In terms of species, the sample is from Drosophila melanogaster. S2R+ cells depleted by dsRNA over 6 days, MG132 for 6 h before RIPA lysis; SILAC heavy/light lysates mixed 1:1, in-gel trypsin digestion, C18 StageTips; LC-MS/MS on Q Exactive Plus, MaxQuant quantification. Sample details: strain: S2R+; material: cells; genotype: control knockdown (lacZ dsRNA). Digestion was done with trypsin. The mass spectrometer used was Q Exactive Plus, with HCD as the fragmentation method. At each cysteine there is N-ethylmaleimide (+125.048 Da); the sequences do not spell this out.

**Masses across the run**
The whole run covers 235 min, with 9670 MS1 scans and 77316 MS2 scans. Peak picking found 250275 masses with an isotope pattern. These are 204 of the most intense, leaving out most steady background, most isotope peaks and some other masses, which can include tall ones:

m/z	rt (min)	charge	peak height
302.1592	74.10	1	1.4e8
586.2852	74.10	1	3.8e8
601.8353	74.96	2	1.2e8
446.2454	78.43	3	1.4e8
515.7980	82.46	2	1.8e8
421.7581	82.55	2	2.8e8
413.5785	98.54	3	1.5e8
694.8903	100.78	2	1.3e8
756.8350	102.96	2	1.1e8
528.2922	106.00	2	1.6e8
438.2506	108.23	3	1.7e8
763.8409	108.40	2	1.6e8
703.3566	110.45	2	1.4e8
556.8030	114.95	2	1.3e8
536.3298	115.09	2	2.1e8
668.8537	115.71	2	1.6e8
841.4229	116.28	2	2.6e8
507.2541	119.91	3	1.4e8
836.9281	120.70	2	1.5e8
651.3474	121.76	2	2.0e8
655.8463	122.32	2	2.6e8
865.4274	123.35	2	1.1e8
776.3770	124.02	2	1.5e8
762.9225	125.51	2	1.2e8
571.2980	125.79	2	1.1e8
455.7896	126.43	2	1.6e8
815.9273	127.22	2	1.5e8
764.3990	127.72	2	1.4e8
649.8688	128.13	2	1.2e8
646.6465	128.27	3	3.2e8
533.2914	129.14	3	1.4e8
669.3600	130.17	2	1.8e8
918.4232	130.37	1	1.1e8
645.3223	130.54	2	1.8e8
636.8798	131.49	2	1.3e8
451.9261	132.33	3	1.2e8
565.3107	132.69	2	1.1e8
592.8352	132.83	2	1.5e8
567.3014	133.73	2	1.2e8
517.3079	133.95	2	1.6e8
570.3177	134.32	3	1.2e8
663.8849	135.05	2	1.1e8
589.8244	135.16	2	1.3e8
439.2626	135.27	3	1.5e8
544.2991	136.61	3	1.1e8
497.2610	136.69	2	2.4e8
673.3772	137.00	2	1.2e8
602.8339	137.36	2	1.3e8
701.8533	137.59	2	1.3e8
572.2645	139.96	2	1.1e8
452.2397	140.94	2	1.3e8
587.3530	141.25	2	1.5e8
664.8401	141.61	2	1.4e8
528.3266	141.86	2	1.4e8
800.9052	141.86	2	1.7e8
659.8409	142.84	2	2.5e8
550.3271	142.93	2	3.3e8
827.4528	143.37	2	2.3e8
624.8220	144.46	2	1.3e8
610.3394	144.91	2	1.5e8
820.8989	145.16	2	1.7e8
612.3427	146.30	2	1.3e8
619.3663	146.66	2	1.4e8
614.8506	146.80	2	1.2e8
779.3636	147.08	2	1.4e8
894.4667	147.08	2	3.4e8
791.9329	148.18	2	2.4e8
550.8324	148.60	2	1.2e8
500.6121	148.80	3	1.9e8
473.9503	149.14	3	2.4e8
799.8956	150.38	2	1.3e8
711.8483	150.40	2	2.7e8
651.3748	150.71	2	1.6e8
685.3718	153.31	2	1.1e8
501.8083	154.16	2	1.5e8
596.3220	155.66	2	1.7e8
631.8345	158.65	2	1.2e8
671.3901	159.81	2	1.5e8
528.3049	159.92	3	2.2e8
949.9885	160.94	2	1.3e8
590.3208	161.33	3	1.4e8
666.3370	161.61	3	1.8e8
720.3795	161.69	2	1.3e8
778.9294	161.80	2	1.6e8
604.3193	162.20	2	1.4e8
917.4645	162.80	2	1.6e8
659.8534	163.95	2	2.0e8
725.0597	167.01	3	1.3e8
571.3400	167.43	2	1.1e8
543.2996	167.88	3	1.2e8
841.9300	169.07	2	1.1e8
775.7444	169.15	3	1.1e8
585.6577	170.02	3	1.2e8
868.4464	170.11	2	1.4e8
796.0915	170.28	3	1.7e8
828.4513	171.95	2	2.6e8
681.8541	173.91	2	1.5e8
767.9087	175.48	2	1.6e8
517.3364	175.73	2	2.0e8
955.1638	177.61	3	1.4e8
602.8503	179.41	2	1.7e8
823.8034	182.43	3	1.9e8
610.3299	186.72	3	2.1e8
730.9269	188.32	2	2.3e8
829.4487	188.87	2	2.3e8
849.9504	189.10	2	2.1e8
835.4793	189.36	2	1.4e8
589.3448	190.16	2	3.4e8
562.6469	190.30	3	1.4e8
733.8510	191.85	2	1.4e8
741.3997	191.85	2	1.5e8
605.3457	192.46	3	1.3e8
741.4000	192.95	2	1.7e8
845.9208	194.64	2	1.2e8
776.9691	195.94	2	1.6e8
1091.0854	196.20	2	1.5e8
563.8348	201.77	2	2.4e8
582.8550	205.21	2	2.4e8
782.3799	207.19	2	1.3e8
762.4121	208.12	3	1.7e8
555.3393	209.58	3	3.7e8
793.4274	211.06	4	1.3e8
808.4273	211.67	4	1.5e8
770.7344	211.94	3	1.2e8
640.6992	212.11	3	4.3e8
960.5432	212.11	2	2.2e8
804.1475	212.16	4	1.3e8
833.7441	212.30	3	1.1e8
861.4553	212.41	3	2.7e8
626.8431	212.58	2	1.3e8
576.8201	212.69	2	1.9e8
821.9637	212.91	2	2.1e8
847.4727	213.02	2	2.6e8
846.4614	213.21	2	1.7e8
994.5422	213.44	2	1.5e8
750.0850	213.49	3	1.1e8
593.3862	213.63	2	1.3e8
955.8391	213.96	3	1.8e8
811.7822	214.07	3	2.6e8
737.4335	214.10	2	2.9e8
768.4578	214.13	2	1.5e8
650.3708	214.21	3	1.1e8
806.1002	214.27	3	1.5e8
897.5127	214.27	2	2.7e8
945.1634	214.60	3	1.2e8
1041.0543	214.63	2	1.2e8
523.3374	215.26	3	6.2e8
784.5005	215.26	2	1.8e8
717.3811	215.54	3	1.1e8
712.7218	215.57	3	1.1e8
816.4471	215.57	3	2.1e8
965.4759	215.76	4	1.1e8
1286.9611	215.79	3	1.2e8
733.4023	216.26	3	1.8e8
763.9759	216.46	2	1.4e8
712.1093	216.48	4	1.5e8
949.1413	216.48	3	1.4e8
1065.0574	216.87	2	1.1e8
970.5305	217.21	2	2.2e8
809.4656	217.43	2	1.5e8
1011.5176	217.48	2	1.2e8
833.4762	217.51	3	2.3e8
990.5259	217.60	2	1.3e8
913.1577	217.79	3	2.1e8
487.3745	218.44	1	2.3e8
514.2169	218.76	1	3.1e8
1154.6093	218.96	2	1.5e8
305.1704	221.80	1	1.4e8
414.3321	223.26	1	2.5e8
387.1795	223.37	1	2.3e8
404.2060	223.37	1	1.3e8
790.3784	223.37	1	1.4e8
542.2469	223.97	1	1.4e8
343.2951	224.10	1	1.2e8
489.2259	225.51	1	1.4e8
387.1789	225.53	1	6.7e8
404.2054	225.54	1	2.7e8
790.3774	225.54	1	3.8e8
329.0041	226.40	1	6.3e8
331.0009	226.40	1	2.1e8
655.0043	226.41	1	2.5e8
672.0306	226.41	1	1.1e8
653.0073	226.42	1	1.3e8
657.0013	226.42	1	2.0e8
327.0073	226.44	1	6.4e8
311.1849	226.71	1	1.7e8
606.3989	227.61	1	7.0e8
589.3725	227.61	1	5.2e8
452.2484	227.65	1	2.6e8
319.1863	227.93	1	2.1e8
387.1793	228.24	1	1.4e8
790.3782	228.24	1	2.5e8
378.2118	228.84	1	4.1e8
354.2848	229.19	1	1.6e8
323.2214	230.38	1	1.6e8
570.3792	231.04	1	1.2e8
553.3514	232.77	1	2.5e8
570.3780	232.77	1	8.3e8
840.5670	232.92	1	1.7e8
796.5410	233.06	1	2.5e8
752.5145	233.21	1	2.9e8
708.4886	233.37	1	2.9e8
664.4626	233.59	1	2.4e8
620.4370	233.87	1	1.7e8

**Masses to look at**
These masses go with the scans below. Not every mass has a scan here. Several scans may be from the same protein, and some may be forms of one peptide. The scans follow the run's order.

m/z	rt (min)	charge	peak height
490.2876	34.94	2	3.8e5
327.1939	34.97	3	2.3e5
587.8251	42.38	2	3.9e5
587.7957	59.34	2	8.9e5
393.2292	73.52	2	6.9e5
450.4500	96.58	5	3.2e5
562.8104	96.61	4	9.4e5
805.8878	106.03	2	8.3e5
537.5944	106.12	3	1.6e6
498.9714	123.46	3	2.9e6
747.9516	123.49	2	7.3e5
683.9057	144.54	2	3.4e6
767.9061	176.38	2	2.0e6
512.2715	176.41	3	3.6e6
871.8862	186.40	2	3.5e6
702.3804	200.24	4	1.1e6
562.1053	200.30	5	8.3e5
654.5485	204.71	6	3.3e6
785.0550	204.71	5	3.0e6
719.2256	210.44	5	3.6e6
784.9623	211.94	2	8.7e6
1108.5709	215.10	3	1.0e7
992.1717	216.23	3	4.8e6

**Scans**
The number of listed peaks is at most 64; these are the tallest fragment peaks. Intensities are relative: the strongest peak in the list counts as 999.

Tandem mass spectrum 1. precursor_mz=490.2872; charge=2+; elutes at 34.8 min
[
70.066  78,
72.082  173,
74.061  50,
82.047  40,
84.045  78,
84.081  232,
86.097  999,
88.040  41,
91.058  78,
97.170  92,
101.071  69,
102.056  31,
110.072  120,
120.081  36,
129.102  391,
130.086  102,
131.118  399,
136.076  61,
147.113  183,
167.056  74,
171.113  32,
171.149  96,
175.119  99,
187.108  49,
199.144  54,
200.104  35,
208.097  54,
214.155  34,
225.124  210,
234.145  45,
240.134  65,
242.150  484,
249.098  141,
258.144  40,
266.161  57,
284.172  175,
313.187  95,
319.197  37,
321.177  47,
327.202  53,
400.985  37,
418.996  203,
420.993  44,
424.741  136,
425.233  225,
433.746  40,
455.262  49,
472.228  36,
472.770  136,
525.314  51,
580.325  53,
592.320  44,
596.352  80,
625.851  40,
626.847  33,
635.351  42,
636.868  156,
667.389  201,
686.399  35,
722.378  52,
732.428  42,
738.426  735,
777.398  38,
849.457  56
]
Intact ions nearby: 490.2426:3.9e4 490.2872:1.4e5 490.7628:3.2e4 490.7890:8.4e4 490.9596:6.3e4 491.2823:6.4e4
Matches:
#1 LQAAALQHK (confidence 0.99)
Protein: Uncharacterized protein, isoform C (CG1295, M9MRV7)
Annotated peaks:
[
70.066  78 (?),
72.082  173 (?),
74.061  50 (?),
82.047  40 (?),
84.045  78 (immonium Q-NH3),
84.081  232 (immonium K-NH3),
86.097  999 (immonium L/I),
88.040  41 (?),
91.058  78 (?),
97.170  92 (?),
101.071  69 (immonium Q),
102.056  31 (?),
110.072  120 (immonium H),
120.081  36 (?),
129.102  391 (y1-H2O),
130.086  102 (y1-NH3),
131.118  399 (?),
136.076  61 (?),
147.113  183 (y1),
167.056  74 (?),
171.113  32 (?),
171.149  96 (?),
175.119  99 (?),
187.108  49 (?),
199.144  54 (?),
200.104  35 (internal-QA),
208.097  54 (?),
214.155  34 (a2),
225.124  210 (b2-NH3),
234.145  45 (?),
240.134  65 (?),
242.150  484 (b2),
249.098  141 (?),
258.144  40 (?),
266.161  57 (y2-H2O),
284.172  175 (y2),
313.187  95 (b3),
319.197  37 (?),
321.177  47 (?),
327.202  53 (internal-AAAL),
400.985  37 (?),
418.996  203 (?),
420.993  44 (?),
424.741  136 (?),
425.233  225 (y8-NH3 2+),
433.746  40 (y8 2+),
455.262  49 (b5),
472.228  36 (?),
472.770  136 (?),
525.314  51 (y4),
580.325  53 (?),
592.320  44 (?),
596.352  80 (y5),
625.851  40 (?),
626.847  33 (?),
635.351  42 (?),
636.868  156 (?),
667.389  201 (y6),
686.399  35 (?),
722.378  52 (?),
732.428  42 (?),
738.426  735 (y7),
777.398  38 (?),
849.457  56 (y8-NH3)
]

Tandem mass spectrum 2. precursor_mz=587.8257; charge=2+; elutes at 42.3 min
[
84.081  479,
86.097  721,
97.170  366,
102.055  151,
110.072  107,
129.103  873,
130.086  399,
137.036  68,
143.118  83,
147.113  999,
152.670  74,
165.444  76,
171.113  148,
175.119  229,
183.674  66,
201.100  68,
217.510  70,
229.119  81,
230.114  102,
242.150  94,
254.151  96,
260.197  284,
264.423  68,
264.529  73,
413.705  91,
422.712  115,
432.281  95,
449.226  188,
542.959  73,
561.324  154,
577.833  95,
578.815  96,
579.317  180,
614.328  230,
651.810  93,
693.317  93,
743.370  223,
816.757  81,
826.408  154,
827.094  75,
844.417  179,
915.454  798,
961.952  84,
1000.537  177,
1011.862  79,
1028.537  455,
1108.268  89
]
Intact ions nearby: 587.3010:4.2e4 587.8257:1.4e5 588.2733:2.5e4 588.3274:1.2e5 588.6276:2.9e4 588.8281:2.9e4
Matches:
#1 RLTQDETALK (confidence 0.99)
Protein: Uncharacterized protein, isoform C (CG1295, M9MRV7)
Annotated peaks:
[
84.081  479 (immonium K-NH3),
86.097  721 (immonium L/I),
97.170  366 (?),
102.055  151 (immonium E),
110.072  107 (?),
129.103  873 (y1-H2O),
130.086  399 (y1-NH3),
137.036  68 (?),
143.118  83 (?),
147.113  999 (y1),
152.670  74 (?),
165.444  76 (?),
171.113  148 (?),
175.119  229 (?),
183.674  66 (?),
201.100  68 (?),
217.510  70 (?),
229.119  81 (?),
230.114  102 (internal-TQ),
242.150  94 (?),
254.151  96 (?),
260.197  284 (y2),
264.423  68 (?),
264.529  73 (?),
413.705  91 (b7-H2O 2+),
422.712  115 (b7 2+),
432.281  95 (y4),
449.226  188 (b8-H2O 2+),
542.959  73 (?),
561.324  154 (y5),
577.833  95 (?),
578.815  96 (precursor-H2O 2+),
579.317  180 (precursor-NH3 2+),
614.328  230 (b5),
651.810  93 (?),
693.317  93 (?),
743.370  223 (b6),
816.757  81 (?),
826.408  154 (b7-H2O),
827.094  75 (?),
844.417  179 (b7),
915.454  798 (b8),
961.952  84 (?),
1000.537  177 (y9-H2O),
1011.862  79 (?),
1028.537  455 (b9),
1108.268  89 (?)
]

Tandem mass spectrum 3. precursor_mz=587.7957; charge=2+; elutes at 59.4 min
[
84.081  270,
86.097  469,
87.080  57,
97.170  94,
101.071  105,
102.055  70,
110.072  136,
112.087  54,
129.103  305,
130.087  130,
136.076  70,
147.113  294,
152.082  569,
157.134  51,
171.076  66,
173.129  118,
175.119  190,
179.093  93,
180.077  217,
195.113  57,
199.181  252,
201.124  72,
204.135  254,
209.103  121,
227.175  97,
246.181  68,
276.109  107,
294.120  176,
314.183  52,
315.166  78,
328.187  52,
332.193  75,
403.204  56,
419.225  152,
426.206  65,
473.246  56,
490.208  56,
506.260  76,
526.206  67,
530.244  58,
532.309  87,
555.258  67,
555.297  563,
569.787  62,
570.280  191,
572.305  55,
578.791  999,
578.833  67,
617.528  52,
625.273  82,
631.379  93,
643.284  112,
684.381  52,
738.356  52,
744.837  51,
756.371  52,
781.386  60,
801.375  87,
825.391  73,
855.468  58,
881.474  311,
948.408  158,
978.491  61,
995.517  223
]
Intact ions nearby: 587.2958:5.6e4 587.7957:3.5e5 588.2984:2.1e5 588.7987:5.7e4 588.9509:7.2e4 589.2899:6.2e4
Matches:
#1 LLM(+15.99)DNPNDVK (confidence 0.50)
Protein: Uncharacterized protein, isoform C (CG1295, M9MRV7), if the peptide is right
Annotated peaks:
[
84.081  270 (immonium K-NH3),
86.097  469 (immonium L/I),
87.080  57 (?),
97.170  94 (?),
101.071  105 (?),
102.055  70 (?),
110.072  136 (?),
112.087  54 (?),
129.103  305 (y1-H2O),
130.087  130 (y1-NH3),
136.076  70 (?),
147.113  294 (y1),
152.082  569 (?),
157.134  51 (?),
171.076  66 (?),
173.129  118 (?),
175.119  190 (?),
179.093  93 (?),
180.077  217 (?),
195.113  57 (?),
199.181  252 (a2),
201.124  72 (?),
204.135  254 (?),
209.103  121 (?),
227.175  97 (b2),
246.181  68 (y2),
276.109  107 (?),
294.120  176 (?),
314.183  52 (?),
315.166  78 (?),
328.187  52 (?),
332.193  75 (?),
403.204  56 (?),
419.225  152 (?),
426.206  65 (?),
473.246  56 (?),
490.208  56 (?),
506.260  76 (?),
526.206  67 (?),
530.244  58 (?),
532.309  87 (?),
555.258  67 (?),
555.297  563 (?),
569.787  62 (?),
570.280  191 (?),
572.305  55 (y5),
578.791  999 (precursor-H2O 2+),
578.833  67 (?),
617.528  52 (?),
625.273  82 (?),
631.379  93 (?),
643.284  112 (?),
684.381  52 (?),
738.356  52 (?),
744.837  51 (?),
756.371  52 (?),
781.386  60 (?),
801.375  87 (y7),
825.391  73 (?),
855.468  58 (?),
881.474  311 (?),
948.408  158 (y8),
978.491  61 (?),
995.517  223 (?)
]

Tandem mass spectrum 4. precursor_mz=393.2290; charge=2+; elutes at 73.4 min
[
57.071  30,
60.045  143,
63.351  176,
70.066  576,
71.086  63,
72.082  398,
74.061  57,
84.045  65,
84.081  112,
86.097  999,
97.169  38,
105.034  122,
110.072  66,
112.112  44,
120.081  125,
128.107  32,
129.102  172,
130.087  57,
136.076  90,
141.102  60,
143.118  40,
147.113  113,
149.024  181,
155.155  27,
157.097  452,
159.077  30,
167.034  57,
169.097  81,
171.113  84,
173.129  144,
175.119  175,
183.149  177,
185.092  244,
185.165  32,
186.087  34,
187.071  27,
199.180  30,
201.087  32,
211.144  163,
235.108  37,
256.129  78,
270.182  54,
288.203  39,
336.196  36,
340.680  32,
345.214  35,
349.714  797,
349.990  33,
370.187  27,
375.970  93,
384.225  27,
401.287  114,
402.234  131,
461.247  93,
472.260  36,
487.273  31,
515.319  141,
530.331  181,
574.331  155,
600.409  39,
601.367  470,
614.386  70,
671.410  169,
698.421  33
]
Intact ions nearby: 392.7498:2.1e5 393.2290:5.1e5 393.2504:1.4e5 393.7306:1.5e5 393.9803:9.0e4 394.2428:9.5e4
Matches:
#1 SPAELLR (confidence 0.99)
Protein: Uncharacterized protein, isoform C (CG1295, M9MRV7)
Annotated peaks:
[
57.071  30 (?),
60.045  143 (a1),
63.351  176 (?),
70.066  576 (immonium P),
71.086  63 (?),
72.082  398 (?),
74.061  57 (?),
84.045  65 (immonium E-H2O),
84.081  112 (?),
86.097  999 (immonium L/I),
97.169  38 (?),
105.034  122 (?),
110.072  66 (?),
112.112  44 (?),
120.081  125 (?),
128.107  32 (?),
129.102  172 (?),
130.087  57 (?),
136.076  90 (?),
141.102  60 (internal-PA-CO),
143.118  40 (?),
147.113  113 (?),
149.024  181 (?),
155.155  27 (?),
157.097  452 (a2),
159.077  30 (?),
167.034  57 (?),
169.097  81 (internal-PA),
171.113  84 (?),
173.129  144 (?),
175.119  175 (y1),
183.149  177 (?),
185.092  244 (b2),
185.165  32 (?),
186.087  34 (?),
187.071  27 (?),
199.180  30 (?),
201.087  32 (internal-AE),
211.144  163 (?),
235.108  37 (?),
256.129  78 (b3),
270.182  54 (?),
288.203  39 (y2),
336.196  36 (?),
340.680  32 (?),
345.214  35 (?),
349.714  797 (y6 2+),
349.990  33 (?),
370.187  27 (?),
375.970  93 (?),
384.225  27 (precursor-H2O 2+),
401.287  114 (y3),
402.234  131 (?),
461.247  93 (?),
472.260  36 (?),
487.273  31 (?),
515.319  141 (?),
530.331  181 (y4),
574.331  155 (?),
600.409  39 (?),
601.367  470 (y5),
614.386  70 (?),
671.410  169 (?),
698.421  33 (y6)
]

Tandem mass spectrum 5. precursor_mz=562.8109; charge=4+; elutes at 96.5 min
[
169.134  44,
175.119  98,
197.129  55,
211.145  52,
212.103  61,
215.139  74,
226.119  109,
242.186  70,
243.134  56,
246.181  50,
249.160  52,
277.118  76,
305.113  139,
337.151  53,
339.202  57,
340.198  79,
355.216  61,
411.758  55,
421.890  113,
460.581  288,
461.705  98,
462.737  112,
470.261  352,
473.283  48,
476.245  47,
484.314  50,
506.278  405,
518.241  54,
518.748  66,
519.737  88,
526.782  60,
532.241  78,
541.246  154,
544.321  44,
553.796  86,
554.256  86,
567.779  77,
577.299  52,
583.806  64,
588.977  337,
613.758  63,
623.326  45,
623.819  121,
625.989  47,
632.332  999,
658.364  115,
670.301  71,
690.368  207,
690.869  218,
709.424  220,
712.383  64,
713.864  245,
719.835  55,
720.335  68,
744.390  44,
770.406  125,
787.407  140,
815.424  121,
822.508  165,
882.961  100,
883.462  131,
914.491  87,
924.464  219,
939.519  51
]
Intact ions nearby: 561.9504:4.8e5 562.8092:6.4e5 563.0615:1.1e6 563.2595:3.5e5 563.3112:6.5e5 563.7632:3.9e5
Matches:
#1 LKLEPQLYPNKHENAANLR (confidence 0.99)
Protein: Uncharacterized protein, isoform C (CG1295, M9MRV7)
Annotated peaks:
[
169.134  44 (b3-H2O 2+),
175.119  98 (y1),
197.129  55 (?),
211.145  52 (?),
212.103  61 (internal-PN),
215.139  74 (internal-LE-CO),
226.119  109 (internal-PQ),
242.186  70 (b2),
243.134  56 (internal-LE),
246.181  50 (?),
249.160  52 (?),
277.118  76 (?),
305.113  139 (?),
337.151  53 (?),
339.202  57 (internal-PQL),
340.198  79 (internal-PNK),
355.216  61 (b6 2+),
411.758  55 (b7 2+),
421.890  113 (y11 3+),
460.581  288 (?),
461.705  98 (?),
462.737  112 (y8 2+),
470.261  352 (?),
473.283  48 (y4),
476.245  47 (y12 3+),
484.314  50 (b4),
506.278  405 (?),
518.241  54 (?),
518.748  66 (?),
519.737  88 (?),
526.782  60 (y9 2+),
532.241  78 (?),
541.246  154 (?),
544.321  44 (y5),
553.796  86 (?),
554.256  86 (?),
567.779  77 (?),
577.299  52 (?),
583.806  64 (y10 2+),
588.977  337 (y15 3+),
613.758  63 (?),
623.326  45 (y11-H2O 2+),
623.819  121 (y11-NH3 2+),
625.989  47 (?),
632.332  999 (y11 2+),
658.364  115 (y6),
670.301  71 (?),
690.368  207 (?),
690.869  218 (?),
709.424  220 (b6),
712.383  64 (y18 3+),
713.864  245 (y12 2+),
719.835  55 (?),
720.335  68 (?),
744.390  44 (?),
770.406  125 (y13 2+),
787.407  140 (y7),
815.424  121 (?),
822.508  165 (b7),
882.961  100 (y15 2+),
883.462  131 (y15 2+ iso1),
914.491  87 (?),
924.464  219 (y8),
939.519  51 (?)
]

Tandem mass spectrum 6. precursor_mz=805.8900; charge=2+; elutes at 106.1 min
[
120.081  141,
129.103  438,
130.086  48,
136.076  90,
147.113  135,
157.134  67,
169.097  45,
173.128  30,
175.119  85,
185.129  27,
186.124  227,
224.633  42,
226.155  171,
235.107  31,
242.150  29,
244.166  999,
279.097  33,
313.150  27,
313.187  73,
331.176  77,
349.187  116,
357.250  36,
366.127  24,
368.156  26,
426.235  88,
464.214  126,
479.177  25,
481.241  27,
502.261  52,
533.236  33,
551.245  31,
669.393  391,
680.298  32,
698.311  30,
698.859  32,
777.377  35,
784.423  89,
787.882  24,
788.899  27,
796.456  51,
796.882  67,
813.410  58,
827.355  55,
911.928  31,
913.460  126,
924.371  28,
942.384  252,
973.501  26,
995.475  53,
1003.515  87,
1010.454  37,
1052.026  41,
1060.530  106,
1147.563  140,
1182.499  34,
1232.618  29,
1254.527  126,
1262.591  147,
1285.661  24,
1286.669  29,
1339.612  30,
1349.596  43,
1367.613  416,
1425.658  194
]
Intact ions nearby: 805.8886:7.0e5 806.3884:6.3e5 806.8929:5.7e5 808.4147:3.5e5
Matches:
#1 GKYDSFEDPSGAIPK (confidence 0.99)
Protein: Uncharacterized protein, isoform C (CG1295, M9MRV7)
Annotated peaks:
[
120.081  141 (immonium F),
129.103  438 (y1-H2O),
130.086  48 (y1-NH3),
136.076  90 (immonium Y),
147.113  135 (y1),
157.134  67 (internal-AI-CO),
169.097  45 (b2-NH3),
173.128  30 (?),
175.119  85 (?),
185.129  27 (internal-AI),
186.124  227 (b2),
224.633  42 (?),
226.155  171 (y2-H2O),
235.107  31 (internal-SF),
242.150  29 (internal-GAI),
244.166  999 (y2),
279.097  33 (internal-YD),
313.150  27 (internal-PSGA),
313.187  73 (?),
331.176  77 (b3-H2O),
349.187  116 (b3),
357.250  36 (y3),
366.127  24 (internal-YDS),
368.156  26 (?),
426.235  88 (internal-PSGAI),
464.214  126 (b4),
479.177  25 (internal-DSFE),
481.241  27 (?),
502.261  52 (?),
533.236  33 (b5-H2O),
551.245  31 (b5),
669.393  391 (y7),
680.298  32 (b6-H2O),
698.311  30 (b6),
698.859  32 (?),
777.377  35 (y14 2+),
784.423  89 (y8),
787.882  24 (?),
788.899  27 (?),
796.456  51 (?),
796.882  67 (precursor-H2O 2+),
813.410  58 (?),
827.355  55 (b7),
911.928  31 (?),
913.460  126 (y9),
924.371  28 (b8-H2O),
942.384  252 (b8),
973.501  26 (?),
995.475  53 (?),
1003.515  87 (?),
1010.454  37 (?),
1052.026  41 (?),
1060.530  106 (y10),
1147.563  140 (y11),
1182.499  34 (?),
1232.618  29 (?),
1254.527  126 (b12),
1262.591  147 (y12),
1285.661  24 (?),
1286.669  29 (?),
1339.612  30 (a13),
1349.596  43 (b13-H2O),
1367.613  416 (b13),
1425.658  194 (y13)
]

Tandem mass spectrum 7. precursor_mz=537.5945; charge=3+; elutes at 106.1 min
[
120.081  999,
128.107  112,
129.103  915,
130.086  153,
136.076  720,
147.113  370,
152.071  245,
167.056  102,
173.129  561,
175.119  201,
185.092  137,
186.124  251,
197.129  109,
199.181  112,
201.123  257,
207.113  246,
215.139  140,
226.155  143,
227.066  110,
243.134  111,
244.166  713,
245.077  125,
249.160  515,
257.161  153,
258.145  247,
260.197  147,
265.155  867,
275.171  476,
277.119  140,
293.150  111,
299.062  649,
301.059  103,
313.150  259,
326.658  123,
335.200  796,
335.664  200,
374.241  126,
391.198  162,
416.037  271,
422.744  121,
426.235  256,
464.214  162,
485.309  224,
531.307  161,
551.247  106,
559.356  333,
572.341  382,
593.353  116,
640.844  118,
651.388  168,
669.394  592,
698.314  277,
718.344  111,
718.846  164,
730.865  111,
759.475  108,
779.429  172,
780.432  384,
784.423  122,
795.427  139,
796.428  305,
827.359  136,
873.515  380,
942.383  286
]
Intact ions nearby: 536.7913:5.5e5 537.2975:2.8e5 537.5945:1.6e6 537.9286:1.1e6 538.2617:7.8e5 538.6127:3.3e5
The same neutral mass as scan 6, at another charge and at about the same time. Recurring here: scan 6's b5, b6, b7, b8, y1, y2, y7 and y8.
Matches:
#1 GKYDSFEDPSGAIPK (confidence 0.99)
Protein: Uncharacterized protein, isoform C (CG1295, M9MRV7)
Annotated peaks:
[
120.081  999 (immonium F),
128.107  112 (?),
129.103  915 (y1-H2O),
130.086  153 (y1-NH3),
136.076  720 (immonium Y),
147.113  370 (y1),
152.071  245 (?),
167.056  102 (?),
173.129  561 (?),
175.119  201 (?),
185.092  137 (?),
186.124  251 (b2),
197.129  109 (?),
199.181  112 (?),
201.123  257 (?),
207.113  246 (?),
215.139  140 (?),
226.155  143 (y2-H2O),
227.066  110 (?),
243.134  111 (?),
244.166  713 (y2),
245.077  125 (?),
249.160  515 (?),
257.161  153 (?),
258.145  247 (?),
260.197  147 (?),
265.155  867 (?),
275.171  476 (?),
277.119  140 (?),
293.150  111 (?),
299.062  649 (?),
301.059  103 (?),
313.150  259 (internal-PSGA),
326.658  123 (?),
335.200  796 (y7 2+),
335.664  200 (?),
374.241  126 (?),
391.198  162 (?),
416.037  271 (?),
422.744  121 (?),
426.235  256 (internal-PSGAI),
464.214  162 (b4),
485.309  224 (y5),
531.307  161 (?),
551.247  106 (b5),
559.356  333 (?),
572.341  382 (y6),
593.353  116 (?),
640.844  118 (?),
651.388  168 (y7-H2O),
669.394  592 (y7),
698.314  277 (b6),
718.344  111 (?),
718.846  164 (?),
730.865  111 (?),
759.475  108 (?),
779.429  172 (?),
780.432  384 (?),
784.423  122 (y8),
795.427  139 (?),
796.428  305 (?),
827.359  136 (b7),
873.515  380 (?),
942.383  286 (b8)
]

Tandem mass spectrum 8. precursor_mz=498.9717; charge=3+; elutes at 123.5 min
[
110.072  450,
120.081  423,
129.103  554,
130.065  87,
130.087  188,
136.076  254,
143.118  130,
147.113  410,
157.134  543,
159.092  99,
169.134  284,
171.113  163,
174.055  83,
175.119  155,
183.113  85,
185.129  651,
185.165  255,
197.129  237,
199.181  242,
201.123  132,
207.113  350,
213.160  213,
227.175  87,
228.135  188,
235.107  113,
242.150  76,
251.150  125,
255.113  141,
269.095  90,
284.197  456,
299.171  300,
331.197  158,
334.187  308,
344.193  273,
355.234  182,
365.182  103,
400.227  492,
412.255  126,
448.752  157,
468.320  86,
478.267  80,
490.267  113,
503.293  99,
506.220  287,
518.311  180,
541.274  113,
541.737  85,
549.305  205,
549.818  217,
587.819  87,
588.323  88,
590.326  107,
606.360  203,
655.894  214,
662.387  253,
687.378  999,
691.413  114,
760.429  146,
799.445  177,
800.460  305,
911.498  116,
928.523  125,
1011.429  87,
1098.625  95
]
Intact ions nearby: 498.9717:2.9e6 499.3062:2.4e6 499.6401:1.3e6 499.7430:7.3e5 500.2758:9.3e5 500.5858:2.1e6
Matches:
#1 LAVIAVQLPSGGNKK (confidence 0.99)
Protein: Uncharacterized protein, isoform C (CG1295, M9MRV7)
Annotated peaks:
[
110.072  450 (?),
120.081  423 (?),
129.103  554 (y1-H2O),
130.065  87 (?),
130.087  188 (y1-NH3),
136.076  254 (?),
143.118  130 (?),
147.113  410 (y1),
157.134  543 (a2),
159.092  99 (?),
169.134  284 (?),
171.113  163 (?),
174.055  83 (?),
175.119  155 (?),
183.113  85 (?),
185.129  651 (b2),
185.165  255 (?),
197.129  237 (?),
199.181  242 (?),
201.123  132 (?),
207.113  350 (?),
213.160  213 (?),
227.175  87 (?),
228.135  188 (?),
235.107  113 (?),
242.150  76 (?),
251.150  125 (?),
255.113  141 (?),
269.095  90 (?),
284.197  456 (b3),
299.171  300 (internal-AVQ),
331.197  158 (?),
334.187  308 (?),
344.193  273 (y7 2+),
355.234  182 (internal-AVIA),
365.182  103 (?),
400.227  492 (?),
412.255  126 (internal-IAVQ),
448.752  157 (?),
468.320  86 (b5),
478.267  80 (?),
490.267  113 (?),
503.293  99 (y5),
506.220  287 (?),
518.311  180 (?),
541.274  113 (internal-PSGGNK),
541.737  85 (?),
549.305  205 (?),
549.818  217 (y11 2+),
587.819  87 (?),
588.323  88 (?),
590.326  107 (y6),
606.360  203 (y12 2+),
655.894  214 (y13 2+),
662.387  253 (?),
687.378  999 (y7),
691.413  114 (y14 2+),
760.429  146 (?),
799.445  177 (?),
800.460  305 (y8),
911.498  116 (y9-NH3),
928.523  125 (y9),
1011.429  87 (?),
1098.625  95 (y11)
]

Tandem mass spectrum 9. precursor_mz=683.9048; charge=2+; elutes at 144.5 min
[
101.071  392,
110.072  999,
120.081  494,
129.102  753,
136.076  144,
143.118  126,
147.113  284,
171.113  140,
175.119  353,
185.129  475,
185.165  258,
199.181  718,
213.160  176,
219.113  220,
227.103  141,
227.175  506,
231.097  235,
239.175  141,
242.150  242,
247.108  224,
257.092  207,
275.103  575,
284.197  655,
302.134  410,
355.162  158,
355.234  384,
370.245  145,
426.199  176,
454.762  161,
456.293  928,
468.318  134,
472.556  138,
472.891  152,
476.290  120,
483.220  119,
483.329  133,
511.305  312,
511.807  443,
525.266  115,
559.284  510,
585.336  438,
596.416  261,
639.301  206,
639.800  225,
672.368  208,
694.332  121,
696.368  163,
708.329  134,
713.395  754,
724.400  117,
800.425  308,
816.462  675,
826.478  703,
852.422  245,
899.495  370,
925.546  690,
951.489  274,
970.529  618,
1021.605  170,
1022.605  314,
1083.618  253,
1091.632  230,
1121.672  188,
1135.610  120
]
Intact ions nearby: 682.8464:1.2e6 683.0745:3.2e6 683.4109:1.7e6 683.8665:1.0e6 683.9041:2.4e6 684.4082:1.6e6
Relative to scan 8, the neutral mass is about 128.10 Da lighter. The peaks in common include that scan's b2, b3, b5 and y1. Moved by the same mass: scan 8's y7 to 559.28 (y6 here), y8 to 672.37 (y7 here), y9 to 800.43 (y8 here), y11 to 970.53 (y10 here).
Matches:
#1 LAVIAVQLPSGGNK (confidence 0.99)
Protein: Uncharacterized protein, isoform C (CG1295, M9MRV7)
Annotated peaks:
[
101.071  392 (immonium Q),
110.072  999 (?),
120.081  494 (?),
129.102  753 (y1-H2O),
136.076  144 (?),
143.118  126 (?),
147.113  284 (y1),
171.113  140 (?),
175.119  353 (?),
185.129  475 (b2),
185.165  258 (?),
199.181  718 (?),
213.160  176 (?),
219.113  220 (?),
227.103  141 (?),
227.175  506 (?),
231.097  235 (?),
239.175  141 (?),
242.150  242 (?),
247.108  224 (?),
257.092  207 (?),
275.103  575 (?),
284.197  655 (b3),
302.134  410 (?),
355.162  158 (?),
355.234  384 (?),
370.245  145 (?),
426.199  176 (?),
454.762  161 (?),
456.293  928 (?),
468.318  134 (b5),
472.556  138 (?),
472.891  152 (?),
476.290  120 (?),
483.220  119 (?),
483.329  133 (?),
511.305  312 (?),
511.807  443 (?),
525.266  115 (?),
559.284  510 (y6),
585.336  438 (?),
596.416  261 (?),
639.301  206 (?),
639.800  225 (?),
672.368  208 (y7),
694.332  121 (?),
696.368  163 (?),
708.329  134 (?),
713.395  754 (?),
724.400  117 (?),
800.425  308 (y8),
816.462  675 (?),
826.478  703 (?),
852.422  245 (?),
899.495  370 (y9),
925.546  690 (?),
951.489  274 (?),
970.529  618 (y10),
1021.605  170 (?),
1022.605  314 (?),
1083.618  253 (y11),
1091.632  230 (?),
1121.672  188 (?),
1135.610  120 (?)
]
Likely also present: IIQKLPEQAVVLQEPIAR, charge 3, m/z 682.41; its peaks: y1 175.12, b2 227.18, b3 355.23, y4 456.29, b4 483.33, y5 585.34, b5 596.42, y6 713.40, y7 826.48, y8 925.55, b9 1021.61

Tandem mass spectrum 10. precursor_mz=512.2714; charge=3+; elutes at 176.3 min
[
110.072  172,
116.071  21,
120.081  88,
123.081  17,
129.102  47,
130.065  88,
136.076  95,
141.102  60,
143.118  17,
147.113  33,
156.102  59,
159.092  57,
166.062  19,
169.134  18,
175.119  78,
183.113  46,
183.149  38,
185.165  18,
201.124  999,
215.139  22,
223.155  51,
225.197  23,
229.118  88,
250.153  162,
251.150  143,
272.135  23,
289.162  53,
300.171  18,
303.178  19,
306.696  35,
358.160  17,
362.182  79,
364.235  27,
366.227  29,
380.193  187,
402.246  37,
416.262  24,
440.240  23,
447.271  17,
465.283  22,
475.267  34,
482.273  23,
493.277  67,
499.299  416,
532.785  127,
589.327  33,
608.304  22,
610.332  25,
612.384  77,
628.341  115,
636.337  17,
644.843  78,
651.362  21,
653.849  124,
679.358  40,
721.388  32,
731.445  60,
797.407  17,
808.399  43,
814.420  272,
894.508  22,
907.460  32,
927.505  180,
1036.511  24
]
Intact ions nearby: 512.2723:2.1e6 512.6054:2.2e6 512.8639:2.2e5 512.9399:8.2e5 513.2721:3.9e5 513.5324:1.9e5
Matches:
#1 DIELHLWEPINR (confidence 0.99)
Protein: Uncharacterized protein, isoform C (CG1295, M9MRV7)
Annotated peaks:
[
110.072  172 (immonium H),
116.071  21 (?),
120.081  88 (?),
123.081  17 (?),
129.102  47 (?),
130.065  88 (?),
136.076  95 (?),
141.102  60 (?),
143.118  17 (?),
147.113  33 (?),
156.102  59 (?),
159.092  57 (immonium W),
166.062  19 (?),
169.134  18 (?),
175.119  78 (y1),
183.113  46 (?),
183.149  38 (?),
185.165  18 (?),
201.124  999 (a2),
215.139  22 (?),
223.155  51 (internal-LH-CO),
225.197  23 (?),
229.118  88 (b2),
250.153  162 (y4 2+),
251.150  143 (internal-LH),
272.135  23 (y2-NH3),
289.162  53 (y2),
300.171  18 (internal-LW),
303.178  19 (?),
306.696  35 (?),
358.160  17 (b3),
362.182  79 (internal-ELH-H2O),
364.235  27 (internal-LHL),
366.227  29 (?),
380.193  187 (internal-ELH),
402.246  37 (y3),
416.262  24 (?),
440.240  23 (?),
447.271  17 (?),
465.283  22 (?),
475.267  34 (?),
482.273  23 (y4-NH3),
493.277  67 (internal-IELH),
499.299  416 (y4),
532.785  127 (y8 2+),
589.327  33 (y9 2+),
608.304  22 (b5),
610.332  25 (y5-H2O),
612.384  77 (?),
628.341  115 (y5),
636.337  17 (?),
644.843  78 (y10-H2O 2+),
651.362  21 (?),
653.849  124 (y10 2+),
679.358  40 (?),
721.388  32 (b6),
731.445  60 (?),
797.407  17 (?),
808.399  43 (?),
814.420  272 (y6),
894.508  22 (?),
907.460  32 (b7),
927.505  180 (y7),
1036.511  24 (b8)
]

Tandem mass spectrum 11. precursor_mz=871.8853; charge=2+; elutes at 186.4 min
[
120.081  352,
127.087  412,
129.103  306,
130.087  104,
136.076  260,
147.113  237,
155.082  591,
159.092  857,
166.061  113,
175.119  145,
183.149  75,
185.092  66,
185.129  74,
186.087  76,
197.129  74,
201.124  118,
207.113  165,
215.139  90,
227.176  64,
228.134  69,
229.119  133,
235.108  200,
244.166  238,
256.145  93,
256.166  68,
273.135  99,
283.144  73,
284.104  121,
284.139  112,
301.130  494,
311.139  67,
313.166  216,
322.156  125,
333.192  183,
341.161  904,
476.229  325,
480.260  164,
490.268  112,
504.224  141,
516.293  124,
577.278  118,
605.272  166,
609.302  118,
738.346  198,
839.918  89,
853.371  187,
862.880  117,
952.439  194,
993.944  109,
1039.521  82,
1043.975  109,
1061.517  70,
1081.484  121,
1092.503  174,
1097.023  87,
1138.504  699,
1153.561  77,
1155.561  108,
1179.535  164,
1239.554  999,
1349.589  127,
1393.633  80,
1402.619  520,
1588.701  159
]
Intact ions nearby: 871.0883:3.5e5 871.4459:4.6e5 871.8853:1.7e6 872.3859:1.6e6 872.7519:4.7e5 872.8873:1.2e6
Matches:
#1 GPWYTGEVDEEFWK (confidence 0.99)
Protein: Uncharacterized protein, isoform C (CG1295, M9MRV7)
Annotated peaks:
[
120.081  352 (immonium F),
127.087  412 (a2),
129.103  306 (y1-H2O),
130.087  104 (y1-NH3),
136.076  260 (immonium Y),
147.113  237 (y1),
155.082  591 (b2),
159.092  857 (immonium W),
166.061  113 (?),
175.119  145 (?),
183.149  75 (?),
185.092  66 (?),
185.129  74 (?),
186.087  76 (?),
197.129  74 (?),
201.124  118 (internal-EV-CO),
207.113  165 (?),
215.139  90 (?),
227.176  64 (?),
228.134  69 (?),
229.119  133 (internal-EV),
235.108  200 (?),
244.166  238 (?),
256.145  93 (internal-PW-CO),
256.166  68 (?),
273.135  99 (?),
283.144  73 (?),
284.104  121 (?),
284.139  112 (internal-PW),
301.130  494 (?),
311.139  67 (?),
313.166  216 (a3),
322.156  125 (?),
333.192  183 (y2),
341.161  904 (b3),
476.229  325 (a4),
480.260  164 (y3),
490.268  112 (?),
504.224  141 (b4),
516.293  124 (?),
577.278  118 (a5),
605.272  166 (b5),
609.302  118 (y4),
738.346  198 (y5),
839.918  89 (?),
853.371  187 (y6),
862.880  117 (precursor-H2O 2+),
952.439  194 (y7),
993.944  109 (?),
1039.521  82 (?),
1043.975  109 (?),
1061.517  70 (?),
1081.484  121 (y8),
1092.503  174 (?),
1097.023  87 (?),
1138.504  699 (y9),
1153.561  77 (?),
1155.561  108 (?),
1179.535  164 (?),
1239.554  999 (y10),
1349.589  127 (?),
1393.633  80 (?),
1402.619  520 (y11),
1588.701  159 (y12)
]

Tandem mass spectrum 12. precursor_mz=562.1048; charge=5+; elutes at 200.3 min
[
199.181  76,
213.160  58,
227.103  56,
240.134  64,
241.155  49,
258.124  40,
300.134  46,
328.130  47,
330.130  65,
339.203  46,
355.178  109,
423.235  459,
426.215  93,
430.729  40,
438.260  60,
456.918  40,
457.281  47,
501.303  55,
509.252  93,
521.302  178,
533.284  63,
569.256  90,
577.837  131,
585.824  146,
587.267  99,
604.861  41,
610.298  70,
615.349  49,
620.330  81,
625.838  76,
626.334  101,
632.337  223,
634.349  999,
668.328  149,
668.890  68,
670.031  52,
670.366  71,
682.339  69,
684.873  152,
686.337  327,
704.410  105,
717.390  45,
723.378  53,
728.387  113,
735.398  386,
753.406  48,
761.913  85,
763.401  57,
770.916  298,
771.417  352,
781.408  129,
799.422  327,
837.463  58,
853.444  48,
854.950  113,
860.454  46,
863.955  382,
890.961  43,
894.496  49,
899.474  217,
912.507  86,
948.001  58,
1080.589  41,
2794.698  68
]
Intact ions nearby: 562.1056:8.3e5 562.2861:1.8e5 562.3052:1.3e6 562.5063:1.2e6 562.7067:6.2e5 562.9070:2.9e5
Matches:
#1 EKVDDVILPAWATTPEEFIAIHRR (confidence 0.99)
Protein: Uncharacterized protein, isoform C (CG1295, M9MRV7)
Annotated peaks:
[
199.181  76 (?),
213.160  58 (internal-VI),
227.103  56 (internal-PE),
240.134  64 (b2-H2O),
241.155  49 (?),
258.124  40 (internal-AW),
300.134  46 (?),
328.130  47 (?),
330.130  65 (internal-VDD),
339.203  46 (b3-H2O),
355.178  109 (internal-PAW),
423.235  459 (y10 3+),
426.215  93 (internal-PAWA),
430.729  40 (?),
438.260  60 (?),
456.918  40 (y11 3+),
457.281  47 (?),
501.303  55 (?),
509.252  93 (?),
521.302  178 (y8 2+),
533.284  63 (?),
569.256  90 (b5-H2O),
577.837  131 (?),
585.824  146 (y9 2+),
587.267  99 (b5),
604.861  41 (?),
610.298  70 (?),
615.349  49 (?),
620.330  81 (?),
625.838  76 (y10-NH3 2+),
626.334  101 (y10-NH3 2+ iso1),
632.337  223 (y16 3+),
634.349  999 (y10 2+),
668.328  149 (b6-H2O),
668.890  68 (?),
670.031  52 (y17 3+),
670.366  71 (y17 3+ iso1),
682.339  69 (?),
684.873  152 (y11 2+),
686.337  327 (b6),
704.410  105 (?),
717.390  45 (?),
723.378  53 (?),
728.387  113 (?),
735.398  386 (y12 2+),
753.406  48 (?),
761.913  85 (y13-H2O 2+),
763.401  57 (?),
770.916  298 (y13 2+),
771.417  352 (y13 2+ iso1),
781.408  129 (b7-H2O),
799.422  327 (b7),
837.463  58 (?),
853.444  48 (?),
854.950  113 (y14-H2O 2+),
860.454  46 (?),
863.955  382 (y14 2+),
890.961  43 (y15-NH3 2+),
894.496  49 (b8-H2O),
899.474  217 (y15 2+),
912.507  86 (b8),
948.001  58 (y16 2+),
1080.589  41 (b10),
2794.698  68 (?)
]

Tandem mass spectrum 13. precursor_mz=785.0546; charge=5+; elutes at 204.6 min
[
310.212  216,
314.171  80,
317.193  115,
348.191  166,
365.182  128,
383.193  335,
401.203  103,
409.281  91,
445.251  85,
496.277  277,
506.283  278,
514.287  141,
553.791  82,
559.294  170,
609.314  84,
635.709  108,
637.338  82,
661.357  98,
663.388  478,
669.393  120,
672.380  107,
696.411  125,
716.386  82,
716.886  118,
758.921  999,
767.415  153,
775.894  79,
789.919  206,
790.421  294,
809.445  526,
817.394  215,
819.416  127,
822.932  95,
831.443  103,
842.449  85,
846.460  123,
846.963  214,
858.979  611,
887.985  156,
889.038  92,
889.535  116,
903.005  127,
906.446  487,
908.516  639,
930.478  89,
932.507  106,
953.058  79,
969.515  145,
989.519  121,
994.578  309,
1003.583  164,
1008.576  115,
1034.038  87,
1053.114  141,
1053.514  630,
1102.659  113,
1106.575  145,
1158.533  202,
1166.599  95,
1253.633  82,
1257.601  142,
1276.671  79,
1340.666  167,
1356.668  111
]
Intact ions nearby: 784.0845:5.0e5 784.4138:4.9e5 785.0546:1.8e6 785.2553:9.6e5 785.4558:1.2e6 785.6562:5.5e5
Matches:
#1 LHGLKPVFDIPLHVPIQTVVVTPGNTHILAPLRDGR at M+1 (confidence 0.60)
Protein: Uncharacterized protein, isoform C (CG1295, M9MRV7), if the peptide is right
Annotated peaks:
[
310.212  216 (internal-VPI),
314.171  80 (?),
317.193  115 (?),
348.191  166 (?),
365.182  128 (?),
383.193  335 (?),
401.203  103 (?),
409.281  91 (?),
445.251  85 (?),
496.277  277 (?),
506.283  278 (y14 3+),
514.287  141 (?),
553.791  82 (?),
559.294  170 (?),
609.314  84 (?),
635.709  108 (b17 3+),
637.338  82 (?),
661.357  98 (?),
663.388  478 (?),
669.393  120 (b18 3+),
672.380  107 (?),
696.411  125 (?),
716.386  82 (?),
716.886  118 (?),
758.921  999 (y14 2+),
767.415  153 (y7-NH3),
775.894  79 (?),
789.919  206 (?),
790.421  294 (?),
809.445  526 (y15 2+),
817.394  215 (?),
819.416  127 (?),
822.932  95 (?),
831.443  103 (?),
842.449  85 (?),
846.460  123 (?),
846.963  214 (?),
858.979  611 (y16 2+),
887.985  156 (?),
889.038  92 (b16 2+),
889.535  116 (b16 2+ iso1),
903.005  127 (?),
906.446  487 (?),
908.516  639 (y17 2+),
930.478  89 (?),
932.507  106 (?),
953.058  79 (b17 2+),
969.515  145 (?),
989.519  121 (?),
994.578  309 (b18-H2O 2+),
1003.583  164 (b18 2+),
1008.576  115 (y19 2+),
1034.038  87 (?),
1053.114  141 (b19 2+),
1053.514  630 (?),
1102.659  113 (b20 2+),
1106.575  145 (?),
1158.533  202 (?),
1166.599  95 (?),
1253.633  82 (?),
1257.601  142 (?),
1276.671  79 (?),
1340.666  167 (?),
1356.668  111 (?)
]

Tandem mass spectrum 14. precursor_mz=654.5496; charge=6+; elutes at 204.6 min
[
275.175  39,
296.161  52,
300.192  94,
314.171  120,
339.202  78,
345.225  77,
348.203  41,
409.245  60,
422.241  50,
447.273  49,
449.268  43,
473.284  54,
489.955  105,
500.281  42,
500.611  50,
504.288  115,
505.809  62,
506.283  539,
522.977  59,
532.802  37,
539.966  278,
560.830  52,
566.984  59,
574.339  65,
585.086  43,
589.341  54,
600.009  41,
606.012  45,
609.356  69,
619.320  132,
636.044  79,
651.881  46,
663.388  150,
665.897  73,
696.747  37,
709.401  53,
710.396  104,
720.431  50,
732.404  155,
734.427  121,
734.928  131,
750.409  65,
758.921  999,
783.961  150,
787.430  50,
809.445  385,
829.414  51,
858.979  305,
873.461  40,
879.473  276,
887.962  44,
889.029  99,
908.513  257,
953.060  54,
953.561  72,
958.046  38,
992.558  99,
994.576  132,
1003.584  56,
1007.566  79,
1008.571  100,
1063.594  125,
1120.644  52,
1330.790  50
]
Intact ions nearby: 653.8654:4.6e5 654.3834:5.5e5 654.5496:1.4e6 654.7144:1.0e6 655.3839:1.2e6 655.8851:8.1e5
Matches:
#1 LHGLKPVFDIPLHVPIQTVVVTPGNTHILAPLRDGR at M+2 (confidence 0.99)
Protein: Uncharacterized protein, isoform C (CG1295, M9MRV7)
Annotated peaks:
[
275.175  39 (b5 2+),
296.161  52 (?),
300.192  94 (internal-TVV),
314.171  120 (?),
339.202  78 (internal-PIQ),
345.225  77 (?),
348.203  41 (y6-H2O 2+),
409.245  60 (?),
422.241  50 (?),
447.273  49 (internal-PLHV),
449.268  43 (y8 2+),
473.284  54 (?),
489.955  105 (b13 3+),
500.281  42 (?),
500.611  50 (?),
504.288  115 (b9 2+),
505.809  62 (y9 2+),
506.283  539 (y14 3+),
522.977  59 (b14 3+),
532.802  37 (?),
539.966  278 (y15 3+),
560.830  52 (b10 2+),
566.984  59 (?),
574.339  65 (y10 2+),
585.086  43 (?),
589.341  54 (?),
600.009  41 (?),
606.012  45 (y17 3+),
609.356  69 (b11 2+),
619.320  132 (?),
636.044  79 (?),
651.881  46 (?),
663.388  150 (?),
665.897  73 (b12 2+),
696.747  37 (?),
709.401  53 (?),
710.396  104 (y13 2+),
720.431  50 (?),
732.404  155 (?),
734.427  121 (b13 2+),
734.928  131 (b13 2+ iso1),
750.409  65 (y14-NH3 2+),
758.921  999 (y14 2+),
783.961  150 (b14 2+),
787.430  50 (?),
809.445  385 (y15 2+),
829.414  51 (?),
858.979  305 (y16 2+),
873.461  40 (?),
879.473  276 (?),
887.962  44 (?),
889.029  99 (b16 2+),
908.513  257 (y17 2+),
953.060  54 (b17 2+),
953.561  72 (b17 2+ iso1),
958.046  38 (y18 2+),
992.558  99 (?),
994.576  132 (b18-H2O 2+),
1003.584  56 (b18 2+),
1007.566  79 (b9),
1008.571  100 (y19 2+),
1063.594  125 (y20-H2O 2+),
1120.644  52 (b10),
1330.790  50 (b12)
]

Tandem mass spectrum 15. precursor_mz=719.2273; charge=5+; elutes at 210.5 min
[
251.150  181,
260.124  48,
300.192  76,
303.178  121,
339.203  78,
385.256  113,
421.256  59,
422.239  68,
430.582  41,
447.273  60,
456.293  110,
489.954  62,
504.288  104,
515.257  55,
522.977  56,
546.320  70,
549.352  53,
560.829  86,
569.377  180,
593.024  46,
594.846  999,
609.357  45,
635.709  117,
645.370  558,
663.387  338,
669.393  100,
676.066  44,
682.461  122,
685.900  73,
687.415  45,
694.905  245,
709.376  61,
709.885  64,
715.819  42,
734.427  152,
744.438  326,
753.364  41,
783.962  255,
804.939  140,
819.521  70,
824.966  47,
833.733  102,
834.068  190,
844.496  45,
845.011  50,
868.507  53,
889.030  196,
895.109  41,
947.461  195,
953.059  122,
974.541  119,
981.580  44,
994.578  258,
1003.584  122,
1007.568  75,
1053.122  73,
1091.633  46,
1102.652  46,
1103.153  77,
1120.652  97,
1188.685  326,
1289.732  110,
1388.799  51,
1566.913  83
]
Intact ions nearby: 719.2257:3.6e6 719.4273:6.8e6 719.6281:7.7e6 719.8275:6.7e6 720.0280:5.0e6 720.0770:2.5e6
Matches:
#1 LHGLKPVFDIPLHVPIQTVVVTPGNTHILAPLR (confidence 0.90)
Protein: Uncharacterized protein, isoform C (CG1295, M9MRV7)
Annotated peaks:
[
251.150  181 (b2),
260.124  48 (?),
300.192  76 (internal-TVV),
303.178  121 (?),
339.203  78 (internal-PIQ),
385.256  113 (y3),
421.256  59 (b4),
422.239  68 (?),
430.582  41 (y12 3+),
447.273  60 (internal-PLHV),
456.293  110 (y4),
489.954  62 (b13 3+),
504.288  104 (b9 2+),
515.257  55 (?),
522.977  56 (b14 3+),
546.320  70 (y10 2+),
549.352  53 (b5),
560.829  86 (b10 2+),
569.377  180 (y5),
593.024  46 (b16 3+),
594.846  999 (y11 2+),
609.357  45 (b11 2+),
635.709  117 (b17 3+),
645.370  558 (y12 2+),
663.387  338 (?),
669.393  100 (b18 3+),
676.066  44 (y19 3+),
682.461  122 (y6),
685.900  73 (y13-H2O 2+),
687.415  45 (?),
694.905  245 (y13 2+),
709.376  61 (?),
709.885  64 (?),
715.819  42 (precursor-NH3 5+),
734.427  152 (b13 2+),
744.438  326 (y14 2+),
753.364  41 (?),
783.962  255 (b14 2+),
804.939  140 (?),
819.521  70 (y7),
824.966  47 (?),
833.733  102 (?),
834.068  190 (?),
844.496  45 (y16 2+),
845.011  50 (?),
868.507  53 (?),
889.030  196 (b16 2+),
895.109  41 (?),
947.461  195 (?),
953.059  122 (b17 2+),
974.541  119 (?),
981.580  44 (?),
994.578  258 (b18-H2O 2+),
1003.584  122 (b18 2+),
1007.568  75 (b9),
1053.122  73 (b19 2+),
1091.633  46 (y10),
1102.652  46 (b20 2+),
1103.153  77 (b20 2+ iso1),
1120.652  97 (b10),
1188.685  326 (y11),
1289.732  110 (y12),
1388.799  51 (y13),
1566.913  83 (b14)
]

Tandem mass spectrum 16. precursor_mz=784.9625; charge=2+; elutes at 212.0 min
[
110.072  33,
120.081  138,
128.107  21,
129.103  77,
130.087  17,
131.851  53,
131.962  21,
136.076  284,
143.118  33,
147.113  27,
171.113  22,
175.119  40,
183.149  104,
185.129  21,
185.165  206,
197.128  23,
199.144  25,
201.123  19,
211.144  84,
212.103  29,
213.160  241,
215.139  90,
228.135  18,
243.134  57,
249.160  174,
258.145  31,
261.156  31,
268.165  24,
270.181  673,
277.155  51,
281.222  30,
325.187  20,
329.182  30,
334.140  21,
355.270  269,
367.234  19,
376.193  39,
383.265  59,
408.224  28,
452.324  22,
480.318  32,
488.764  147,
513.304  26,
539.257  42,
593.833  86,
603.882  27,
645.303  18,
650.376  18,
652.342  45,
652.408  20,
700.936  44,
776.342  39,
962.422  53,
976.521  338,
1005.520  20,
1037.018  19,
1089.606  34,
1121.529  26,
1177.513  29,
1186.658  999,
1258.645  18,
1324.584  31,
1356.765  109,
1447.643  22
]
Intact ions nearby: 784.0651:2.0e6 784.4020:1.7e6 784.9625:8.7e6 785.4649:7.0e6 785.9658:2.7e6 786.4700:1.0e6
Matches:
#1 IVGLPLPNILYGSGR (confidence 0.99)
Protein: Uncharacterized protein, isoform C (CG1295, M9MRV7)
Annotated peaks:
[
110.072  33 (?),
120.081  138 (?),
128.107  21 (?),
129.103  77 (?),
130.087  17 (?),
131.851  53 (?),
131.962  21 (?),
136.076  284 (immonium Y),
143.118  33 (internal-GL-CO),
147.113  27 (?),
171.113  22 (internal-GL),
175.119  40 (y1),
183.149  104 (internal-LP-CO),
185.129  21 (?),
185.165  206 (a2),
197.128  23 (?),
199.144  25 (?),
201.123  19 (?),
211.144  84 (internal-LP),
212.103  29 (internal-PN),
213.160  241 (b2),
215.139  90 (?),
228.135  18 (internal-NI),
243.134  57 (?),
249.160  174 (internal-LY-CO),
258.145  31 (?),
261.156  31 (?),
268.165  24 (internal-GLP),
270.181  673 (b3),
277.155  51 (internal-LY),
281.222  30 (?),
325.187  20 (internal-LPN),
329.182  30 (?),
334.140  21 (?),
355.270  269 (a4),
367.234  19 (internal-VGLP),
376.193  39 (y4),
383.265  59 (b4),
408.224  28 (?),
452.324  22 (a5),
480.318  32 (b5),
488.764  147 (y9 2+),
513.304  26 (?),
539.257  42 (y5),
593.833  86 (y11 2+),
603.882  27 (?),
645.303  18 (?),
650.376  18 (y12 2+),
652.342  45 (y6),
652.408  20 (?),
700.936  44 (?),
776.342  39 (?),
962.422  53 (?),
976.521  338 (y9),
1005.520  20 (?),
1037.018  19 (?),
1089.606  34 (y10),
1121.529  26 (?),
1177.513  29 (?),
1186.658  999 (y11),
1258.645  18 (?),
1324.584  31 (?),
1356.765  109 (y13),
1447.643  22 (?)
]

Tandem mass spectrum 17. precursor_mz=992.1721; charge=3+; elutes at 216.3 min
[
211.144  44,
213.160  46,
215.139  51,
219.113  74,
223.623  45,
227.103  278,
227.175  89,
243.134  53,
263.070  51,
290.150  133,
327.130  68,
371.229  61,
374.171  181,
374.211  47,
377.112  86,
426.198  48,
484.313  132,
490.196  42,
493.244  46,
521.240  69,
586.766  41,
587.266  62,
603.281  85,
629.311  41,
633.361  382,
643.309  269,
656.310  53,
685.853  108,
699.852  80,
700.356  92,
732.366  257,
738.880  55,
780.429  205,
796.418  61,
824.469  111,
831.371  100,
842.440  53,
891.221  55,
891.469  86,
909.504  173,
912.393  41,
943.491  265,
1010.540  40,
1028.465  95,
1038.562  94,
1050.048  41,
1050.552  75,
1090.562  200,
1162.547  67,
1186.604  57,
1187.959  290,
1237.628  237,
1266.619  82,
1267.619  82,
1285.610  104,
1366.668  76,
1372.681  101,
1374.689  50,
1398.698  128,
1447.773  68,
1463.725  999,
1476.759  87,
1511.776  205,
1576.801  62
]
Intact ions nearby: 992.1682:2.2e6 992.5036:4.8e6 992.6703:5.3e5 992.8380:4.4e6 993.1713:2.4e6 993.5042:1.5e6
Matches:
#1 LLM(+15.99)DNPNDVKELIPEFFYFPEFLK (confidence 0.99)
Protein: Uncharacterized protein, isoform C (CG1295, M9MRV7)
Annotated peaks:
[
211.144  44 (internal-IP),
213.160  46 (?),
215.139  51 (internal-EL-CO),
219.113  74 (?),
223.623  45 (?),
227.103  278 (internal-PE),
227.175  89 (b2),
243.134  53 (internal-EL),
263.070  51 (internal-M(+15.99)D),
290.150  133 (?),
327.130  68 (internal-DNP),
371.229  61 (internal-KEL),
374.171  181 (internal-PEF),
374.211  47 (b3),
377.112  86 (internal-M(+15.99)DN),
426.198  48 (internal-PNDV),
484.313  132 (internal-KELI),
490.196  42 (internal-LM(+15.99)DN),
493.244  46 (?),
521.240  69 (internal-PEFF),
586.766  41 (?),
587.266  62 (?),
603.281  85 (b5),
629.311  41 (?),
633.361  382 (y5),
643.309  269 (b11 2+),
656.310  53 (?),
685.853  108 (?),
699.852  80 (b12 2+),
700.356  92 (b12 2+ iso1),
732.366  257 (y11 2+),
738.880  55 (?),
780.429  205 (y6),
796.418  61 (?),
824.469  111 (?),
831.371  100 (internal-PEFFYF),
842.440  53 (?),
891.221  55 (?),
891.469  86 (?),
909.504  173 (?),
912.393  41 (?),
943.491  265 (y7),
1010.540  40 (?),
1028.465  95 (b9),
1038.562  94 (?),
1050.048  41 (?),
1050.552  75 (?),
1090.562  200 (y8),
1162.547  67 (?),
1186.604  57 (y19 2+),
1187.959  290 (?),
1237.628  237 (y9),
1266.619  82 (?),
1267.619  82 (?),
1285.610  104 (b11),
1366.668  76 (y10),
1372.681  101 (?),
1374.689  50 (?),
1398.698  128 (b12),
1447.773  68 (b13-CH4SO),
1463.725  999 (y11),
1476.759  87 (?),
1511.776  205 (b13),
1576.801  62 (y12)
]

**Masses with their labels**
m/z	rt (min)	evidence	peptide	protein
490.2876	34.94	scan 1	LQAAALQHK	Uncharacterized protein, isoform C (M9MRV7)
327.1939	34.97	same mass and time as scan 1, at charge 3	LQAAALQHK	Uncharacterized protein, isoform C (M9MRV7)
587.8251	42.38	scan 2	RLTQDETALK	Uncharacterized protein, isoform C (M9MRV7)
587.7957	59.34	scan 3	LLM(+15.99)DNPNDVK (uncertain)	Uncharacterized protein, isoform C (M9MRV7), if the peptide is right
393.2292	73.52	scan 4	SPAELLR	Uncharacterized protein, isoform C (M9MRV7)
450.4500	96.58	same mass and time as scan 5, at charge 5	LKLEPQLYPNKHENAANLR	Uncharacterized protein, isoform C (M9MRV7)
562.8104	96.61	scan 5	LKLEPQLYPNKHENAANLR	Uncharacterized protein, isoform C (M9MRV7)
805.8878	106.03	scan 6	GKYDSFEDPSGAIPK	Uncharacterized protein, isoform C (M9MRV7)
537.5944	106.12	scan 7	GKYDSFEDPSGAIPK	Uncharacterized protein, isoform C (M9MRV7)
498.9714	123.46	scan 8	LAVIAVQLPSGGNKK	Uncharacterized protein, isoform C (M9MRV7)
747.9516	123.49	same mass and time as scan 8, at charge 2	LAVIAVQLPSGGNKK	Uncharacterized protein, isoform C (M9MRV7)
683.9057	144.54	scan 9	LAVIAVQLPSGGNK	Uncharacterized protein, isoform C (M9MRV7)
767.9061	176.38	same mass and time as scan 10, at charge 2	DIELHLWEPINR	Uncharacterized protein, isoform C (M9MRV7)
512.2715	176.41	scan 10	DIELHLWEPINR	Uncharacterized protein, isoform C (M9MRV7)
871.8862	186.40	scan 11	GPWYTGEVDEEFWK	Uncharacterized protein, isoform C (M9MRV7)
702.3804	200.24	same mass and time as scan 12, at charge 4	EKVDDVILPAWATTPEEFIAIHRR	Uncharacterized protein, isoform C (M9MRV7)
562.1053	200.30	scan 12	EKVDDVILPAWATTPEEFIAIHRR	Uncharacterized protein, isoform C (M9MRV7)
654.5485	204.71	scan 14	LHGLKPVFDIPLHVPIQTVVVTPGNTHILAPLRDGR at M+2	Uncharacterized protein, isoform C (M9MRV7)
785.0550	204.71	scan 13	LHGLKPVFDIPLHVPIQTVVVTPGNTHILAPLRDGR at M+1 (uncertain)	Uncharacterized protein, isoform C (M9MRV7), if the peptide is right
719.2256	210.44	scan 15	LHGLKPVFDIPLHVPIQTVVVTPGNTHILAPLR	Uncharacterized protein, isoform C (M9MRV7)
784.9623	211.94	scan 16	IVGLPLPNILYGSGR	Uncharacterized protein, isoform C (M9MRV7)
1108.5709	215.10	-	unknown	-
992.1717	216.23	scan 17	LLM(+15.99)DNPNDVKELIPEFFYFPEFLK	Uncharacterized protein, isoform C (M9MRV7)

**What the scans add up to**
- Scans 1, 2, 4, 5, 6, 7, 8, 9, 10, 11, 12, 14, 15, 16 and 17: 14 peptides of Uncharacterized protein, isoform C (CG1295, M9MRV7). These scans cover residues 1767-1778, 1824-1832, 1854-1867, 1879-1897, 2045-2066, 2145-2159, 2210-2233, 2248-2271, 2351-2360 and 2698-2748 of its 2754 residues. Scans 3 and 13 may belong here too.